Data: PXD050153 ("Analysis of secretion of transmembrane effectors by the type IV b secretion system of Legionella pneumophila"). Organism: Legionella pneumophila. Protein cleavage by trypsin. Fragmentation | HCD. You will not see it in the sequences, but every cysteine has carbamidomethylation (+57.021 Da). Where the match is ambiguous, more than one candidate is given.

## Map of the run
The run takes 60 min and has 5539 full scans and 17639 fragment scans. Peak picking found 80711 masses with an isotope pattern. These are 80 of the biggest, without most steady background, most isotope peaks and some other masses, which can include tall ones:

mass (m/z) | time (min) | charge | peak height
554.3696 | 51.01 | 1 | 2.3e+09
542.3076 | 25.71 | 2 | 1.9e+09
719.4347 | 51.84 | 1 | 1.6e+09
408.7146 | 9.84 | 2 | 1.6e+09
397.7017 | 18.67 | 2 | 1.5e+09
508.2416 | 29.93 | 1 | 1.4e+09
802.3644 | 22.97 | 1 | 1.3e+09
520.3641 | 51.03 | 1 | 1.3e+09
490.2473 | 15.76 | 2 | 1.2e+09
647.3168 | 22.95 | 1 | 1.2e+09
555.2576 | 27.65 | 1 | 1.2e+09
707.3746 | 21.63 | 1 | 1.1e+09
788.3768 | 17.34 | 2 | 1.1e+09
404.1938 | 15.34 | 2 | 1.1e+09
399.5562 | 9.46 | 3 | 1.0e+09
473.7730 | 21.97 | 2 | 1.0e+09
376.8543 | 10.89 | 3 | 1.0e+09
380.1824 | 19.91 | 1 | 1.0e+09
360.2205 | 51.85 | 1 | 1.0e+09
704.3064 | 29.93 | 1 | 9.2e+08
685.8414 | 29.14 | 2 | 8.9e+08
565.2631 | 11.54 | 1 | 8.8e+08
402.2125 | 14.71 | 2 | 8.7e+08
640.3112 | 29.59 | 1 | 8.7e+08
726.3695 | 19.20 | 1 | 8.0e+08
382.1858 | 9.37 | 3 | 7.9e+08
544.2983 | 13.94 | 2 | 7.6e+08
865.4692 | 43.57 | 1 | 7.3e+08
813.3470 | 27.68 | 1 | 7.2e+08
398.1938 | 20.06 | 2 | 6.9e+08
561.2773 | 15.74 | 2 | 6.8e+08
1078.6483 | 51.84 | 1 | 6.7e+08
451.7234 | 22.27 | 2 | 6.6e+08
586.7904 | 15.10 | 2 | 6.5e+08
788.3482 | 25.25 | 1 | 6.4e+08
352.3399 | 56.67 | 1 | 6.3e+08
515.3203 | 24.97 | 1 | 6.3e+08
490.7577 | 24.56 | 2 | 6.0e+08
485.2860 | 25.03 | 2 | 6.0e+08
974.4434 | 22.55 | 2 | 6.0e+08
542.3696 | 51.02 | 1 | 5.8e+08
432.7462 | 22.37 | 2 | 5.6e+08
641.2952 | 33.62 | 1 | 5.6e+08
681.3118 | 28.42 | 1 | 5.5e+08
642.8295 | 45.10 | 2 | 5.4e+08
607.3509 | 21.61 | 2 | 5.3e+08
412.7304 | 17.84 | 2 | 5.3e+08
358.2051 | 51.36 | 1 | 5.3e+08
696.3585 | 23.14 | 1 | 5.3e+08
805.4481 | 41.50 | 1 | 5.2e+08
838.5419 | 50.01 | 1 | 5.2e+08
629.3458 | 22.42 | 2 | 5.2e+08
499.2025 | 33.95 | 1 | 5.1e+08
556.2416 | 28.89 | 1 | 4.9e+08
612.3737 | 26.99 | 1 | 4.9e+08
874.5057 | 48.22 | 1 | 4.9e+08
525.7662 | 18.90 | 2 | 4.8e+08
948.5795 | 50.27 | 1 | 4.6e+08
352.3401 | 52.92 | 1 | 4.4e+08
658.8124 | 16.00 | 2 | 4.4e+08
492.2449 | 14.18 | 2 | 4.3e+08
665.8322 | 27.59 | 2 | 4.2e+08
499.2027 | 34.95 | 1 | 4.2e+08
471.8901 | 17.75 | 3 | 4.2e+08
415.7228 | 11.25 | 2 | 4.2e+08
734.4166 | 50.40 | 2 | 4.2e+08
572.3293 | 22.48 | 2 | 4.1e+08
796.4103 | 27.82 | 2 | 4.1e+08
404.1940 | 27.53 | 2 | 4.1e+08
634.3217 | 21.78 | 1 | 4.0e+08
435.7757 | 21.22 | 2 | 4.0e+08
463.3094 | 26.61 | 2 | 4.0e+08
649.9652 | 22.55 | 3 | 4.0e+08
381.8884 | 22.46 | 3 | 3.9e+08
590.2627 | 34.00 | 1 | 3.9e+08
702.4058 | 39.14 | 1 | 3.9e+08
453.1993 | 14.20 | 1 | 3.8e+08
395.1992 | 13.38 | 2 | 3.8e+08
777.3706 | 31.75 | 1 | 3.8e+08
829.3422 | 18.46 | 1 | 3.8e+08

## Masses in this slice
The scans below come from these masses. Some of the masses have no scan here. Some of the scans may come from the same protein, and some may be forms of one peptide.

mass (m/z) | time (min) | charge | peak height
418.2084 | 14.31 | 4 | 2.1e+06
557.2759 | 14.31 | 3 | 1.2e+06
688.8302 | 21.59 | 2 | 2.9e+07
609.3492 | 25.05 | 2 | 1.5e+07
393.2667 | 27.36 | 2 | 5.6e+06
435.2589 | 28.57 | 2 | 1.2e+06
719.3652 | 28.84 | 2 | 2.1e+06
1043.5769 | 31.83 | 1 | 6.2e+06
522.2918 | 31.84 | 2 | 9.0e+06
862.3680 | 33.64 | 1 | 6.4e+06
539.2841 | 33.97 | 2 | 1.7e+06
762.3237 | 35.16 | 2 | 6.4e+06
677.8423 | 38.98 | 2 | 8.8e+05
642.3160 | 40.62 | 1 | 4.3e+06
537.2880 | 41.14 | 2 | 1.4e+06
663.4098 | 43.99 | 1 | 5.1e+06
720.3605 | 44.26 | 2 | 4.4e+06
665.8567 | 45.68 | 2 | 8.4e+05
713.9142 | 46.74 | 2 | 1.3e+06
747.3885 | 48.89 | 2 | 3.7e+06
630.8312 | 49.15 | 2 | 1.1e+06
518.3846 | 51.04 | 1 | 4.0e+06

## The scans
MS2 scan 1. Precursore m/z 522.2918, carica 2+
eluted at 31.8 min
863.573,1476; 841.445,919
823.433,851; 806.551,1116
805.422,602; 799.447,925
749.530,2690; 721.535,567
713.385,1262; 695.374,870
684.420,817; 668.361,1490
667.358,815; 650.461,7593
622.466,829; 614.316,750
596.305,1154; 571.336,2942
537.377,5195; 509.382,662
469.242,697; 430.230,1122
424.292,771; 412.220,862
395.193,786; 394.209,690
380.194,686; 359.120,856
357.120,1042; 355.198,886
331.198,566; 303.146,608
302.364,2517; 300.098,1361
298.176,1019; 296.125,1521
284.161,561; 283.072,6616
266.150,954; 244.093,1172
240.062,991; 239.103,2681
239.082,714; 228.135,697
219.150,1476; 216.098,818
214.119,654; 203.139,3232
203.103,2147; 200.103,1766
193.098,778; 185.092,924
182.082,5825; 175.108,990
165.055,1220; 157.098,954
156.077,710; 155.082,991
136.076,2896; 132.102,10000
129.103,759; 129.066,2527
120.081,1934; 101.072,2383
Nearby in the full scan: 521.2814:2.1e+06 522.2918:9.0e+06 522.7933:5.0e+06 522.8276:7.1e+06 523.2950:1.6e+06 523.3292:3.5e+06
Identified fragments:
m/z 132.10: y1
m/z 175.11: a2
m/z 185.09: b2-H2O
m/z 200.10: int AGA
m/z 203.10: b2
m/z 203.14: y2
m/z 228.14: int VAG
m/z 266.15: int PSV-H2O
m/z 284.16: int PSV
m/z 298.18: b3-H2O
m/z 331.20: y4
m/z 355.20: int PSVA
m/z 412.22: b4-H2O
m/z 430.23: b4
m/z 596.31: b6-H2O
m/z 614.32: b6
m/z 695.37: b7-H2O
m/z 713.39: b7
m/z 823.43: b9-H2O
m/z 841.45: b9
Best match: TTINPSVAGAL
Probability: 99%
From: Uncharacterized protein (C3928_05970, A0A2S6F2C0)

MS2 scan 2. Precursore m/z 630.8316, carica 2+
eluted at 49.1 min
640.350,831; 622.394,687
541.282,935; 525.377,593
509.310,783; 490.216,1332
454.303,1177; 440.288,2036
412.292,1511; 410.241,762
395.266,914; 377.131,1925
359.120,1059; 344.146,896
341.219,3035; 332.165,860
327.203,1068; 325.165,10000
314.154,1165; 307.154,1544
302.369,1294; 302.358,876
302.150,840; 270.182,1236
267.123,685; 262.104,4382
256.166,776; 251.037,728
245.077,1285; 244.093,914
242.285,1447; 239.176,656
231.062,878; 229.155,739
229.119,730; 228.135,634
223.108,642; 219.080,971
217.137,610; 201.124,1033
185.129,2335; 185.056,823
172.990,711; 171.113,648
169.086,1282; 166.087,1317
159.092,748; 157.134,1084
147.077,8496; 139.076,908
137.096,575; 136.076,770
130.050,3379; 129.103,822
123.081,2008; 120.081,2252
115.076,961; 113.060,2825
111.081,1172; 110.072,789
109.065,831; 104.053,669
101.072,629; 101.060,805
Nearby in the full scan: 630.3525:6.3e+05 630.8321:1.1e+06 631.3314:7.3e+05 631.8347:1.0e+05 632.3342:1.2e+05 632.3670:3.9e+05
Identified fragments:
m/z 101.07: imm Q
m/z 104.05: imm M
m/z 130.05: y1-NH3
m/z 147.08: y1
m/z 157.13: a2
m/z 185.13: b2
m/z 228.14: int AVG
m/z 244.09: y2-H2O
m/z 245.08: y2-NH3
m/z 256.17: int VGV
m/z 262.10: y2
m/z 270.18: int GVL
m/z 314.15: int LSM-H2O
m/z 327.20: int AVGV
m/z 332.17: int LSM
m/z 341.22: b4
m/z 344.15: int IDD
m/z 359.12: y3-H2O
m/z 377.13: y3
m/z 412.29: a5
m/z 440.29: b5
m/z 490.22: y4
m/z 622.39: b7-H2O
Best match: LAVGVLSMIDDQ
Probability: 99%
From: Uncharacterized protein (C3928_05970, A0A2S6F2C0)

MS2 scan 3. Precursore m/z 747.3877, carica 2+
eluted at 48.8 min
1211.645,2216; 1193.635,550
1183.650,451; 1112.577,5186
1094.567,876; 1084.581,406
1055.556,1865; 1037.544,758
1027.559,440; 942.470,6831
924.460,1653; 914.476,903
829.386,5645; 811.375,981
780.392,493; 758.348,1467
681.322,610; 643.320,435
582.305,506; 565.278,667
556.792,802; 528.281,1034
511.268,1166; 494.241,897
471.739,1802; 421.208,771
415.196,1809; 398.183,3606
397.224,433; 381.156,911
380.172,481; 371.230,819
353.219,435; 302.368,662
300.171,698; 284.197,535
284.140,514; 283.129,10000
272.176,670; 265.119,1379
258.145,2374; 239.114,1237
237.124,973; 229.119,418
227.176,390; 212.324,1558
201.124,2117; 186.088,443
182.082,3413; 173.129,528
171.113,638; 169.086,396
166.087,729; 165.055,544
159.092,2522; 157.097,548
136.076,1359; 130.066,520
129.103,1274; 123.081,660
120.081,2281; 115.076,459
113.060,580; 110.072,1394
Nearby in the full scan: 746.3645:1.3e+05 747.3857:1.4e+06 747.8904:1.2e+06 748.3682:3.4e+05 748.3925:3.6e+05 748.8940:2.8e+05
Identified fragments:
m/z 110.07: imm H
m/z 120.08: imm F
m/z 129.10: int GV-CO
m/z 136.08: imm Y
m/z 157.10: int GV
m/z 171.11: int LG
m/z 173.13: int LS-CO
m/z 182.08: y1
m/z 201.12: int LS
m/z 227.18: int LL
m/z 239.11: b2
m/z 258.15: int LSG
m/z 265.12: y2-H2O
m/z 283.13: y2
m/z 284.20: int LLG
m/z 371.23: int LGVT
m/z 415.20: b8++
m/z 421.21: y4-H2O
m/z 471.74: b9++
m/z 528.28: b10++
m/z 556.79: b11++
m/z 643.32: b6
m/z 758.35: b7
m/z 811.38: b8-H2O
m/z 829.39: b8
m/z 914.48: a9
m/z 924.46: b9-H2O
m/z 942.47: b9
m/z 1027.56: a10
m/z 1037.54: b10-H2O
m/z 1055.56: b10
m/z 1084.58: a11
m/z 1094.57: b11-H2O
m/z 1112.58: b11
m/z 1183.65: a12
m/z 1193.64: b12-H2O
m/z 1211.65: b12
Best match: HTLSGFDALLGVTY
Probability: 70%
Also possible: HTLGSFDALLGVTY (25%)
From: Uncharacterized protein (C3928_05970, A0A2S6F2C0), if the peptide is right

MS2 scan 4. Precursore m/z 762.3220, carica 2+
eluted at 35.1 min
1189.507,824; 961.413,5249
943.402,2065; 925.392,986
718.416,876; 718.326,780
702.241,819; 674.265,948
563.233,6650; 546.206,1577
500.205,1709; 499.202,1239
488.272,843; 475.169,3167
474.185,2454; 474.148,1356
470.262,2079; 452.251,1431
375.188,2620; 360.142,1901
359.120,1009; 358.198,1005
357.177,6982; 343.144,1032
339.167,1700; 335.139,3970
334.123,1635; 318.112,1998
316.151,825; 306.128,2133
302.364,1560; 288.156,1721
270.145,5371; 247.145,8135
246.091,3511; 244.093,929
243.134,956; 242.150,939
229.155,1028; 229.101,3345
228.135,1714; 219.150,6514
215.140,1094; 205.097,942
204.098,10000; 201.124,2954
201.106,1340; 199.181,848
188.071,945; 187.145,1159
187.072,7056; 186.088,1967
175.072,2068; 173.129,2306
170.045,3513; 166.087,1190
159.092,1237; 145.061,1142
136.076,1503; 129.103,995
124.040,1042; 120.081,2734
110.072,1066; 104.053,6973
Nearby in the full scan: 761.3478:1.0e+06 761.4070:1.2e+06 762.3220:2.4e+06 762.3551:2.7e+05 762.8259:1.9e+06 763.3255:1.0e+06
Identified fragments:
m/z 104.05: imm M
m/z 173.13: int SL-CO
m/z 175.07: b2
m/z 186.09: y2-H2O
m/z 187.07: y2-NH3
m/z 201.11: int PM-CO
m/z 201.12: int SL
m/z 204.10: y2
m/z 229.10: int PM
m/z 244.09: int EN
m/z 246.09: int MN
m/z 270.15: b3-H2O
m/z 288.16: b3
m/z 316.15: int SID
m/z 318.11: y3-NH3
m/z 335.14: y3
m/z 343.14: int NPM
m/z 357.18: b4-H2O
m/z 359.12: int DEN
m/z 360.14: int PMM
m/z 375.19: b4
m/z 470.26: b5-H2O
m/z 474.15: int DDEN
m/z 474.19: int NPMM
m/z 488.27: b5
m/z 546.21: y5-NH3
m/z 563.23: y5
m/z 718.33: b7
m/z 943.40: b9-H2O
m/z 961.41: b9
m/z 1189.51: b11
Best match: SSLSIDDENPMMNA
Probability: 98%
From: Uncharacterized protein (C3928_05970, A0A2S6F2C0)

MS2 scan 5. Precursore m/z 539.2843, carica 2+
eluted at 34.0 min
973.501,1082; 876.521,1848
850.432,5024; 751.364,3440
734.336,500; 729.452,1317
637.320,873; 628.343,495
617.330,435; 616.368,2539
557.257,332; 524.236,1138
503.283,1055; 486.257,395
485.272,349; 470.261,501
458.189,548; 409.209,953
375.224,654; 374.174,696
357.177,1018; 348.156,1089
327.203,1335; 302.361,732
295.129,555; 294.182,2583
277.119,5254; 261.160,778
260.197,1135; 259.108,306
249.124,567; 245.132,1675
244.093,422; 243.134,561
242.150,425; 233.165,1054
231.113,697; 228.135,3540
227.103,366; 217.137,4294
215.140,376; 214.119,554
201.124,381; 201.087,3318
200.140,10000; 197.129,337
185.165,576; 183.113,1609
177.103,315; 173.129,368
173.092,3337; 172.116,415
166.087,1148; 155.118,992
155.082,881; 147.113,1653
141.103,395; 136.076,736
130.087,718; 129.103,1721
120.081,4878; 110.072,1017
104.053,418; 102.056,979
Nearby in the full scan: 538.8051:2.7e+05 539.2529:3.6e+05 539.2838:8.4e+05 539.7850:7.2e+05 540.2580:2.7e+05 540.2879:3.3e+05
Identified fragments:
m/z 120.08: imm F
m/z 129.10: y1-H2O
m/z 130.09: y1-NH3
m/z 147.11: y1
m/z 200.14: a2
m/z 214.12: int VN
m/z 228.14: b2
m/z 294.18: y2
m/z 327.20: b3
m/z 409.21: y3
m/z 458.19: int NLDD
m/z 524.24: y4
m/z 637.32: y5
m/z 734.34: y6-NH3
m/z 751.36: y6
m/z 850.43: y7
Best match: NLVNLDDFK
Probability: 99%
From: DUF853 family protein (JBJ86_06620, A0AAN5PG68)

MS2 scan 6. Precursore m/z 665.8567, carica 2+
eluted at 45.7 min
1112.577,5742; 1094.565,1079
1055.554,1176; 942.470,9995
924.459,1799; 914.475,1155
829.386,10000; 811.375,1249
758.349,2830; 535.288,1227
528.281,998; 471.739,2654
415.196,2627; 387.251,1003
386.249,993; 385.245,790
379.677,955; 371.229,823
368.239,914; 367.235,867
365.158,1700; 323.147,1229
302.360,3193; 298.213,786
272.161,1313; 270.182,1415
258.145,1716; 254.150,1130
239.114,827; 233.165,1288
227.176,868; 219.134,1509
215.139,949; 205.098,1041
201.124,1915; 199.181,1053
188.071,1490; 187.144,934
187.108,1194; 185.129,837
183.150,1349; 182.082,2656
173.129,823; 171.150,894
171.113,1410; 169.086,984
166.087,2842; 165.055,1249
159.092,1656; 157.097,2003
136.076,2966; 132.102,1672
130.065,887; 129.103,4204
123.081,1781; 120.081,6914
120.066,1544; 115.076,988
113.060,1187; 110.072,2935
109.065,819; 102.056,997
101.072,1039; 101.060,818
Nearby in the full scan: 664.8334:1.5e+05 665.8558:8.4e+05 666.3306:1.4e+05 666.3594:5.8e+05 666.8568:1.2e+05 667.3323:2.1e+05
Identified fragments:
m/z 102.06: y1-H2O
m/z 110.07: imm H
m/z 120.07: y1
m/z 120.08: imm F
m/z 129.10: int GV-CO
m/z 157.10: int GV
m/z 171.11: int LG
m/z 185.13: int AL
m/z 187.14: int TL-CO
m/z 199.18: int LL-CO
m/z 201.12: y2-H2O
m/z 205.10: int GF
m/z 215.14: int TL
m/z 219.13: y2
m/z 227.18: int LL
m/z 239.11: b2
m/z 258.15: y3-H2O
m/z 270.18: int LGV
m/z 298.21: int ALL
m/z 371.23: y4-H2O
m/z 379.68: b7++
m/z 415.20: b8++
m/z 471.74: b9++
m/z 528.28: b10++
m/z 758.35: b7
m/z 811.38: b8-H2O
m/z 829.39: b8
m/z 914.48: a9
m/z 924.46: b9-H2O
m/z 942.47: b9
m/z 1055.55: b10
m/z 1094.57: b11-H2O
m/z 1112.58: b11
Best match: HTLSGFDALLGVT
Probability: 99%
From: Uncharacterized protein (C3928_05970, A0A2S6F2C0)

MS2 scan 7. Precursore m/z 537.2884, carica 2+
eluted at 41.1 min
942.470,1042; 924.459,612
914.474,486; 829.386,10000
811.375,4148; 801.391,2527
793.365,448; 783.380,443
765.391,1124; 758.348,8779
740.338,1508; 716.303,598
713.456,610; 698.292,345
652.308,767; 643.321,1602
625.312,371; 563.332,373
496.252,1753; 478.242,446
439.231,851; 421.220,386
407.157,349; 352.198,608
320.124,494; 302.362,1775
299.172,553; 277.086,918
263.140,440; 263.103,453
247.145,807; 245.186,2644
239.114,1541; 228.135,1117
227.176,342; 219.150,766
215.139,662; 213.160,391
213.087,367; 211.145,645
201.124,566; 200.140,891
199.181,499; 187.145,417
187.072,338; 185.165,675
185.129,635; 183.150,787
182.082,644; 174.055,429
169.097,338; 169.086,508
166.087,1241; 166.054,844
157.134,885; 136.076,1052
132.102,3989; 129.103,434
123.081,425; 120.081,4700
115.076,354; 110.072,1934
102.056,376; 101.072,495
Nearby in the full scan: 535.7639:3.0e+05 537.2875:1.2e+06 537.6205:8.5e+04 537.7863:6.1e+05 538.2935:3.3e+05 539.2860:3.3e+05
Compared with scan 6, this peptide measures about 257.14 Da lighter. Shared peaks include scan 6's b2, b7, b8 and b9.
Identified fragments:
m/z 110.07: imm H
m/z 120.08: imm F
m/z 132.10: y1
m/z 157.13: int AL-CO
m/z 185.13: int AL
m/z 187.07: int DA
m/z 187.15: int TL-CO
m/z 201.12: int LS
m/z 215.14: int TL
m/z 227.18: y2-H2O
m/z 239.11: b2
m/z 245.19: y2
m/z 263.10: int FD
m/z 320.12: int GFD
m/z 352.20: b3
m/z 407.16: int SGFD
m/z 421.22: b4-H2O
m/z 439.23: b4
m/z 478.24: b5-H2O
m/z 496.25: b5
m/z 625.31: b6-H2O
m/z 643.32: b6
m/z 740.34: b7-H2O
m/z 758.35: b7
m/z 801.39: a8
m/z 811.38: b8-H2O
m/z 829.39: b8
m/z 914.47: a9
m/z 924.46: b9-H2O
m/z 942.47: b9
Best match: HTLSGFDALL
Probability: 99%
From: Uncharacterized protein (C3928_05970, A0A2S6F2C0)

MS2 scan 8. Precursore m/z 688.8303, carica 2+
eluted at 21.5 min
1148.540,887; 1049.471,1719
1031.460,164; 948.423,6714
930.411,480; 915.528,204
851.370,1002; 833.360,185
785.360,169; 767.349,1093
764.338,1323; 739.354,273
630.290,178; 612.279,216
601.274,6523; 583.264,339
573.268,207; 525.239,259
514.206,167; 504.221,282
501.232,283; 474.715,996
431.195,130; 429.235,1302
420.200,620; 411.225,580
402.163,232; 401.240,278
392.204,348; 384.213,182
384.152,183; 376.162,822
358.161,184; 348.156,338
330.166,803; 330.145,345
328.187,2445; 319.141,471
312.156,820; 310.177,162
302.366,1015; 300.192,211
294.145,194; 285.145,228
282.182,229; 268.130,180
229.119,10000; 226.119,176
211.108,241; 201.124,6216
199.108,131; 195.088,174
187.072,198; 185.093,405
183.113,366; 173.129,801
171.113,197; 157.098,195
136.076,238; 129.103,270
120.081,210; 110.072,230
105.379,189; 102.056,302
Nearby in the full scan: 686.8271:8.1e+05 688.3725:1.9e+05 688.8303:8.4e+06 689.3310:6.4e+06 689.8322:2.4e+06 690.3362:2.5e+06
Identified fragments:
m/z 102.06: imm E
m/z 110.07: imm H
m/z 136.08: imm Y
m/z 157.10: int PS-CO
m/z 171.11: int TP-CO
m/z 185.09: int PS
m/z 195.09: int GH
m/z 199.11: int TP
m/z 201.12: a2
m/z 211.11: b2-H2O
m/z 226.12: int PQ
m/z 229.12: b2
m/z 300.19: a3
m/z 310.18: b3-H2O
m/z 312.16: int EVT-H2O
m/z 319.14: y2
m/z 328.19: b3
m/z 330.15: int PSY-H2O
m/z 330.17: int EVT
m/z 348.16: int PSY
m/z 376.16: y3
m/z 401.24: a4
m/z 411.23: b4-H2O
m/z 420.20: int PQGH
m/z 429.24: b4
m/z 474.72: y8++
m/z 504.22: y4
m/z 525.24: y9++
m/z 573.27: int PSYPQ
m/z 601.27: y5
m/z 630.29: y11-H2O++
m/z 764.34: y6
m/z 833.36: y7-H2O
m/z 851.37: y7
m/z 930.41: y8-H2O
m/z 948.42: y8
m/z 1031.46: y9-H2O
m/z 1049.47: y9
m/z 1148.54: y10
Best match: VEVTPSYPQGHY
Probability: 99%
From: Uncharacterized protein (C3928_04340, A0A2S6F1F1)

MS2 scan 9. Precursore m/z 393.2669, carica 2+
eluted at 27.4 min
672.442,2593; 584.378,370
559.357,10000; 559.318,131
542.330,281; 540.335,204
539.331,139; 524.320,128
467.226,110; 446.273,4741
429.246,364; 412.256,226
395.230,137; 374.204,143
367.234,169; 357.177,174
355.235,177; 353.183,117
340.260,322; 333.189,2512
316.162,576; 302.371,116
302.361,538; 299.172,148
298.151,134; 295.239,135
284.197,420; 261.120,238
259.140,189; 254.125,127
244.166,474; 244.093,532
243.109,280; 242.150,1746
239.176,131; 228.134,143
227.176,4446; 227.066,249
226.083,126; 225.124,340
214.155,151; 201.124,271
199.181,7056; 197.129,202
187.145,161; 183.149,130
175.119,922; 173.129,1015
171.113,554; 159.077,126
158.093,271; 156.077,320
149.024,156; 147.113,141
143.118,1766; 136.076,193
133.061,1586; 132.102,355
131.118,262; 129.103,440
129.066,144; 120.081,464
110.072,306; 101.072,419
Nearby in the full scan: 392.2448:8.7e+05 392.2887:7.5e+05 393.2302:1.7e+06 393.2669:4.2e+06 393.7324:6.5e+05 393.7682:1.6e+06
Identified fragments:
m/z 143.12: int LG-CO
m/z 158.09: y1-NH3
m/z 159.08: int GT
m/z 171.11: int LG
m/z 175.12: y1
m/z 199.18: a2
m/z 227.18: b2
m/z 259.14: y2-NH3
m/z 284.20: int ILG
m/z 316.16: y3-NH3
m/z 333.19: y3
m/z 340.26: b3
m/z 429.25: y4-NH3
m/z 446.27: y4
m/z 542.33: y5-NH3
m/z 559.36: y5
m/z 672.44: y6
Best match: ILILGTR
Probability: 95%
From: Patatin (I8Y58_002016, A0AAN5R5J2)

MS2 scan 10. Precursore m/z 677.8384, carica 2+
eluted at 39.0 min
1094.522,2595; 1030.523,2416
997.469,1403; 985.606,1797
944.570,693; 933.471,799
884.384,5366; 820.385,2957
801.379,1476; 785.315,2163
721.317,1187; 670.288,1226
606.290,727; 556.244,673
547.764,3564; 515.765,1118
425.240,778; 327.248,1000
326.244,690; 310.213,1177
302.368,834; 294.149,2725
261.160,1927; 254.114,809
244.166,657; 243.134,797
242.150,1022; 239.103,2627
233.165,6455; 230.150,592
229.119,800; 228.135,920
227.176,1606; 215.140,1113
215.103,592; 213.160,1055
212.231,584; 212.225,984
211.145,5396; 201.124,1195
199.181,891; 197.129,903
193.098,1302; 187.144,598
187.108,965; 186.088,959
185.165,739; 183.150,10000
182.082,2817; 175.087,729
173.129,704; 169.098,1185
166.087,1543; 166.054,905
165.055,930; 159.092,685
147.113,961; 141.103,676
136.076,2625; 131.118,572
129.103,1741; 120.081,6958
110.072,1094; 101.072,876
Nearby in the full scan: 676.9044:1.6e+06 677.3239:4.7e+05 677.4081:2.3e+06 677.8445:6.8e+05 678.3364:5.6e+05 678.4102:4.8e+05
Identified fragments:
m/z 120.08: imm F
m/z 129.10: y1-H2O
m/z 147.11: y1
m/z 230.15: y2-CH4SO
m/z 233.17: a2
m/z 261.16: b2
m/z 294.15: y2
m/z 310.21: int PIV
m/z 425.24: int PIVD
m/z 515.77: y9-CH4SO++
m/z 547.76: y9++
m/z 556.24: y4
m/z 606.29: y5-CH4SO
m/z 670.29: y5
m/z 721.32: y6-CH4SO
m/z 785.32: y6
m/z 820.39: y7-CH4SO
m/z 884.38: y7
m/z 933.47: y8-CH4SO
m/z 997.47: y8
m/z 1030.52: y9-CH4SO
m/z 1094.52: y9
Best match: IFPIVDNFDM[Oxidation]K
Probability: 99%
From: Uncharacterized protein (C3928_05970, A0A2S6F2C0)

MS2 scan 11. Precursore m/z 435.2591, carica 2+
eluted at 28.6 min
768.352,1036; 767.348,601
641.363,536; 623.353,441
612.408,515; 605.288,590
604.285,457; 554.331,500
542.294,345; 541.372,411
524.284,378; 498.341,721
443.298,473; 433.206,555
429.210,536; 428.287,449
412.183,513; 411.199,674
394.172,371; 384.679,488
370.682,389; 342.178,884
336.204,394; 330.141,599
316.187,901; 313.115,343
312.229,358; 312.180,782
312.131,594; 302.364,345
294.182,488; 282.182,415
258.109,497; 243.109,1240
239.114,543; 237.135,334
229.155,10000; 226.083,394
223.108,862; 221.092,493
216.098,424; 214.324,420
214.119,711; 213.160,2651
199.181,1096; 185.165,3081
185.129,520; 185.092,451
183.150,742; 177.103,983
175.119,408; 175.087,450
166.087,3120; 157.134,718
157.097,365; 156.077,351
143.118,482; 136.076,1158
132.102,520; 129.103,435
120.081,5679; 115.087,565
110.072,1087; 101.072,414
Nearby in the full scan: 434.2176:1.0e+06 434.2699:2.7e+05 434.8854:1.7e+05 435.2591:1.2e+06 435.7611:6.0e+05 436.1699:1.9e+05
Identified fragments:
m/z 101.07: imm Q
m/z 132.10: y1
m/z 185.17: a2
m/z 213.16: b2
m/z 229.16: y2
m/z 312.13: int NQS-H2O
m/z 312.23: b3
m/z 316.19: y3
m/z 330.14: int NQS
m/z 342.18: int VNQ
m/z 429.21: int VNQS
m/z 554.33: b5
m/z 623.35: b6-H2O
m/z 641.36: b6
Best match: VLVNQSPL
Probability: 95%
From: DUF853 family protein (JBJ86_06620, A0AAN5PG68)

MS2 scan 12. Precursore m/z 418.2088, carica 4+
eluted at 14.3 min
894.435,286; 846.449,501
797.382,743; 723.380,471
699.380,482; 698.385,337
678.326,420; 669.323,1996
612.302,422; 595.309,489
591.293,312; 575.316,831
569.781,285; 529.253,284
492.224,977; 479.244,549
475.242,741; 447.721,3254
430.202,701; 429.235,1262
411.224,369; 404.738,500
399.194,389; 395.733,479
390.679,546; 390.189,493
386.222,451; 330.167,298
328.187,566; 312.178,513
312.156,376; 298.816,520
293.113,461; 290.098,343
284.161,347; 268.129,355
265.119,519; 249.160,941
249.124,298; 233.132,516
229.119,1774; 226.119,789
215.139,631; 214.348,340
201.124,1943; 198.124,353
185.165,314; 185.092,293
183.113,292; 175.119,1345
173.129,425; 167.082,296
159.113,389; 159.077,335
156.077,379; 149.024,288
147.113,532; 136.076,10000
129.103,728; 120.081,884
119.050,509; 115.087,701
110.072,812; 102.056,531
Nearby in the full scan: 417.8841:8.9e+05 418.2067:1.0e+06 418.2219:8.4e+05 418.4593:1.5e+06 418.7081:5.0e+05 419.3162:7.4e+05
Compared with scan 8, this peptide measures about 293.16 Da heavier. The peaks in common include that scan's b2, b3 and b4. Shifted by that mass: that scan's y2 to 612.30 (y4 here), y3 to 669.32 (y5 here), y4 to 797.38 (y6 here), y5 to 894.44 (y7 here).
Identified fragments:
m/z 102.06: imm E
m/z 110.07: imm H
m/z 136.08: imm Y
m/z 167.08: int PS-H2O
m/z 175.12: y1
m/z 185.09: int PS
m/z 198.12: int PQ-CO
m/z 201.12: a2
m/z 226.12: int PQ
m/z 229.12: b2
m/z 298.82: y7+++
m/z 312.16: int EVT-H2O
m/z 312.18: y2
m/z 328.19: b3
m/z 330.17: int EVT
m/z 390.68: y6-NH3++
m/z 399.19: y6++
m/z 411.22: b4-H2O
m/z 429.24: b4
m/z 447.72: y7++
m/z 475.24: y3
m/z 529.25: y8++
m/z 595.31: b6-H2O
m/z 612.30: y4
m/z 669.32: y5
m/z 797.38: y6
m/z 894.44: y7
Best match: VEVTPSYPQGHYHR
Probability: 99%
From: Uncharacterized protein (C3928_04340, A0A2S6F1F1)

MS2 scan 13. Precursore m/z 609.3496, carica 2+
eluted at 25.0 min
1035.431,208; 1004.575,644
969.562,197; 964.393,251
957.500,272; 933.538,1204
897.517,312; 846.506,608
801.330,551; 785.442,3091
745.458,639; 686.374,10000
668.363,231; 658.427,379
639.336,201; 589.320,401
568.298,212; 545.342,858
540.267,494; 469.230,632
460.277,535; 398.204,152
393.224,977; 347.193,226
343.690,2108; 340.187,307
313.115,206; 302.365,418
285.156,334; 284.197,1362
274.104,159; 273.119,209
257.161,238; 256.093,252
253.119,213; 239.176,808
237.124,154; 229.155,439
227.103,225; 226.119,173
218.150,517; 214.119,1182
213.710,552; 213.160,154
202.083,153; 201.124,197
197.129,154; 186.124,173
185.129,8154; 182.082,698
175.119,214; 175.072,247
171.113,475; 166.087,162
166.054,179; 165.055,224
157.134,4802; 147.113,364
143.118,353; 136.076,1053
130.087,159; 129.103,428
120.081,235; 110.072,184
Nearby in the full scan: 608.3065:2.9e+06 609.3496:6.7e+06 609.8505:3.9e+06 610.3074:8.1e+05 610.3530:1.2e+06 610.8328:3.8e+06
Identified fragments:
m/z 175.12: y1
m/z 186.12: a3
m/z 214.12: b3
m/z 257.16: y2-NH3
m/z 285.16: b4
m/z 545.34: y5
m/z 658.43: y6
m/z 745.46: y7
m/z 846.51: y8
m/z 933.54: y9
m/z 1004.58: y10
Best match: GGVASTSIGTIVR
Probability: 90%
From: DUF853 family protein (JBJ86_06620, A0AAN5PG68)

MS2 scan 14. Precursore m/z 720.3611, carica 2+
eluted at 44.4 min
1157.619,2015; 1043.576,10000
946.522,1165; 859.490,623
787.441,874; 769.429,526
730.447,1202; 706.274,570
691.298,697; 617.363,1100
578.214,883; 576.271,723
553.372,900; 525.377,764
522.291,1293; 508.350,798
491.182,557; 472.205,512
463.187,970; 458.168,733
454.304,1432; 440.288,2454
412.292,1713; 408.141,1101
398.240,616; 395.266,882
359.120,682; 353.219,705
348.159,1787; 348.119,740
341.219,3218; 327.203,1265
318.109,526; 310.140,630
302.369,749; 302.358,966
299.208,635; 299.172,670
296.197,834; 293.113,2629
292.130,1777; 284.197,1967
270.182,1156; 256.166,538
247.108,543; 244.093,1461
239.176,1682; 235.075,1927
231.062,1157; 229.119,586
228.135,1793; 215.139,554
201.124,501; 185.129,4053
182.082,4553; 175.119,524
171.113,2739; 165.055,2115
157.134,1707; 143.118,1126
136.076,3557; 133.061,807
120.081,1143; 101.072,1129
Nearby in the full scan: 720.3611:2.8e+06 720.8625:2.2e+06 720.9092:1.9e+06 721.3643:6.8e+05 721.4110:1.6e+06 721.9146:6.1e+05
Compared with scan 2, this peptide measures about 179.06 Da heavier. Shared peaks include scan 2's b2, b4 and b5.
Identified fragments:
m/z 101.07: imm Q
m/z 136.08: imm Y
m/z 157.13: a2
m/z 182.08: y1
m/z 185.13: b2
m/z 228.14: int AVG
m/z 256.17: int VGV
m/z 270.18: int GVL
m/z 284.20: b3
m/z 292.13: y2-H2O
m/z 293.11: y2-NH3
m/z 310.14: y2
m/z 327.20: int AVGV
m/z 341.22: b4
m/z 348.16: int LSM[Oxidation]
m/z 359.12: int DDQ
m/z 408.14: y3-NH3
m/z 412.29: a5
m/z 440.29: b5
m/z 463.19: int SM[Oxidation]ID
m/z 472.21: int IDDQ
m/z 491.18: int M[Oxidation]IDD
m/z 525.38: a6
m/z 553.37: b6
m/z 769.43: b8-H2O
m/z 787.44: b8
Best match: LAVGVLSM[Oxidation]IDDQY
Probability: 99%
From: Uncharacterized protein (C3928_05970, A0A2S6F2C0)

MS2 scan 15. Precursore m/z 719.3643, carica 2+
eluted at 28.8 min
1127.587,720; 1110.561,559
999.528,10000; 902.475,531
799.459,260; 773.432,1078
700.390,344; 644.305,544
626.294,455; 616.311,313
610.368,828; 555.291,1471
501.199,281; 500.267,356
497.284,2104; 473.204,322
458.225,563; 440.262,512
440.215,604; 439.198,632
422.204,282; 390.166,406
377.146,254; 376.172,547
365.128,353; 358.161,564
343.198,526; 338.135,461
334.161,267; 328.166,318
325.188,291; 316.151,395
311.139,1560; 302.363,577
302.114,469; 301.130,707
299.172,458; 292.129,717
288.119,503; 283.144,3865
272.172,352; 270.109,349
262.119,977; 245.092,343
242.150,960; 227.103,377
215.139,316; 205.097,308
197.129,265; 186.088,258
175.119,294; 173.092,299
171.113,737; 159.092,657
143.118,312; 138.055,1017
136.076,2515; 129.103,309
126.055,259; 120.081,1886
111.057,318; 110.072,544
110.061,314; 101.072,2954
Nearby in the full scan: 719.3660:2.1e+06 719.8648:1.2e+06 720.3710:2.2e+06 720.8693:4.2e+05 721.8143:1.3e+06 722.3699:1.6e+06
Identified fragments:
m/z 101.07: imm Q
m/z 120.08: imm F
m/z 136.08: imm Y
m/z 143.12: int LG-CO
m/z 171.11: int LG
m/z 175.12: y1
m/z 227.10: int PE
m/z 272.17: y2
m/z 283.14: a2
m/z 292.13: int YQ
m/z 311.14: b2
m/z 390.17: int PEY
m/z 439.20: b3
m/z 440.26: y4
m/z 497.28: y5
m/z 500.27: y9++
m/z 555.29: y10-H2O++
m/z 610.37: y6
m/z 773.43: y7
m/z 902.48: y8
m/z 999.53: y9
m/z 1110.56: y10-NH3
m/z 1127.59: y10
Best match: FYQPEYLGPAPR
Probability: 99%
From: Uncharacterized protein (C3928_04340, A0A2S6F1F1)

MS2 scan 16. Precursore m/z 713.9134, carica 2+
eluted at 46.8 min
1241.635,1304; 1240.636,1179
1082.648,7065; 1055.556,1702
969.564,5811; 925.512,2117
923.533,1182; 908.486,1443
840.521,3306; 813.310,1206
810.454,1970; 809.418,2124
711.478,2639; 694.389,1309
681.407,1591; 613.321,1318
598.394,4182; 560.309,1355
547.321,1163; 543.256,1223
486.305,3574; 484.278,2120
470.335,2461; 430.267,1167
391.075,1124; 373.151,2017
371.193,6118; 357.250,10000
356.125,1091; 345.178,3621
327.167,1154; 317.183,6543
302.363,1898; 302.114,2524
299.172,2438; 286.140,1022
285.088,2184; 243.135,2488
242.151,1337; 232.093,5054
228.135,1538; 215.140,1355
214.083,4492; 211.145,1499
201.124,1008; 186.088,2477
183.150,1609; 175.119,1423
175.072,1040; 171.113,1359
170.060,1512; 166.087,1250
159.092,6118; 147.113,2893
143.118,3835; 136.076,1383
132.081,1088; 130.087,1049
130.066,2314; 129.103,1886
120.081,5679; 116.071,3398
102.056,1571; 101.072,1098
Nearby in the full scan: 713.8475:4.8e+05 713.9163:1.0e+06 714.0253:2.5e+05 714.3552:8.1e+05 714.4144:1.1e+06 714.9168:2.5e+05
Identified fragments:
m/z 102.06: imm E
m/z 129.10: y1-H2O
m/z 130.09: y1-NH3
m/z 147.11: y1
m/z 175.07: b2
m/z 214.08: b3-H2O
m/z 232.09: b3
m/z 242.15: int IGA
m/z 317.18: a4
m/z 327.17: b4-H2O
m/z 345.18: b4
m/z 357.25: y3
m/z 371.19: int EIGA
m/z 470.34: y4
m/z 598.39: y6
m/z 711.48: y7
m/z 840.52: y8
m/z 969.56: y9
m/z 1082.65: y10
Best match: SSGILEEIGALPIK
Probability: 99%
From: Sterol desaturase family protein (JBJ86_10700, A0AAN5T1Q5)

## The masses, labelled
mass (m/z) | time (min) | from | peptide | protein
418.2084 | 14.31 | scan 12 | VEVTPSYPQGHYHR | Uncharacterized protein (A0A2S6F1F1)
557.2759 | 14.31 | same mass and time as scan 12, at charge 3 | VEVTPSYPQGHYHR | Uncharacterized protein (A0A2S6F1F1)
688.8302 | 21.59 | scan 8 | VEVTPSYPQGHY | Uncharacterized protein (A0A2S6F1F1)
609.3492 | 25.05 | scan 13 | GGVASTSIGTIVR | DUF853 family protein (A0AAN5PG68)
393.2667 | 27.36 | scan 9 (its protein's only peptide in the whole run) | ILILGTR | Patatin (A0AAN5R5J2) (rests on one peptide)
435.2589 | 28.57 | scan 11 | VLVNQSPL | DUF853 family protein (A0AAN5PG68)
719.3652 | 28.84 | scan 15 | FYQPEYLGPAPR | Uncharacterized protein (A0A2S6F1F1)
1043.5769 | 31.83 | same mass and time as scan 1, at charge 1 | TTINPSVAGAL | Uncharacterized protein (A0A2S6F2C0)
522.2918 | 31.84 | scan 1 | TTINPSVAGAL | Uncharacterized protein (A0A2S6F2C0)
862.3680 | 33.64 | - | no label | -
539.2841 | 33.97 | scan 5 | NLVNLDDFK | DUF853 family protein (A0AAN5PG68)
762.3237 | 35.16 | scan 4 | SSLSIDDENPMMNA | Uncharacterized protein (A0A2S6F2C0)
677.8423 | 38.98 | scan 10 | IFPIVDNFDM[Oxidation]K | Uncharacterized protein (A0A2S6F2C0)
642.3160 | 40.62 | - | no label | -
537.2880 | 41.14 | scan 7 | HTLSGFDALL | Uncharacterized protein (A0A2S6F2C0)
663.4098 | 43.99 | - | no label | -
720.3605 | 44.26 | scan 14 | LAVGVLSM[Oxidation]IDDQY | Uncharacterized protein (A0A2S6F2C0)
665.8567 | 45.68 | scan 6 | HTLSGFDALLGVT | Uncharacterized protein (A0A2S6F2C0)
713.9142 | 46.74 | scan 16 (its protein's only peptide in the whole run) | SSGILEEIGALPIK | Sterol desaturase family protein (A0AAN5T1Q5) (rests on one peptide)
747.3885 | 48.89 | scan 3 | HTLSGFDALLGVTY (uncertain) | Uncharacterized protein (A0A2S6F2C0), if the peptide is right
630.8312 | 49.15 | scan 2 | LAVGVLSMIDDQ | Uncharacterized protein (A0A2S6F2C0)
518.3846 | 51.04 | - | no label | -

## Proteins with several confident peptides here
- Scans 1, 2, 4, 6, 7, 10 and 14: 7 peptides of Uncharacterized protein (C3928_05970, A0A2S6F2C0). These scans cover residues 72-84, 98-108, 119-131, 162-172 and 221-234 of its 243 residues. Scan 3 may belong here too.
- Scans 5, 11 and 13: 3 peptides of DUF853 family protein (JBJ86_06620, A0AAN5PG68). These scans cover residues 187-195, 215-227 and 439-446 of its 520 residues.
- Scans 8, 12 and 15: 3 peptides of Uncharacterized protein (C3928_04340, A0A2S6F1F1). These scans cover residues 24-49 of its 145 residues.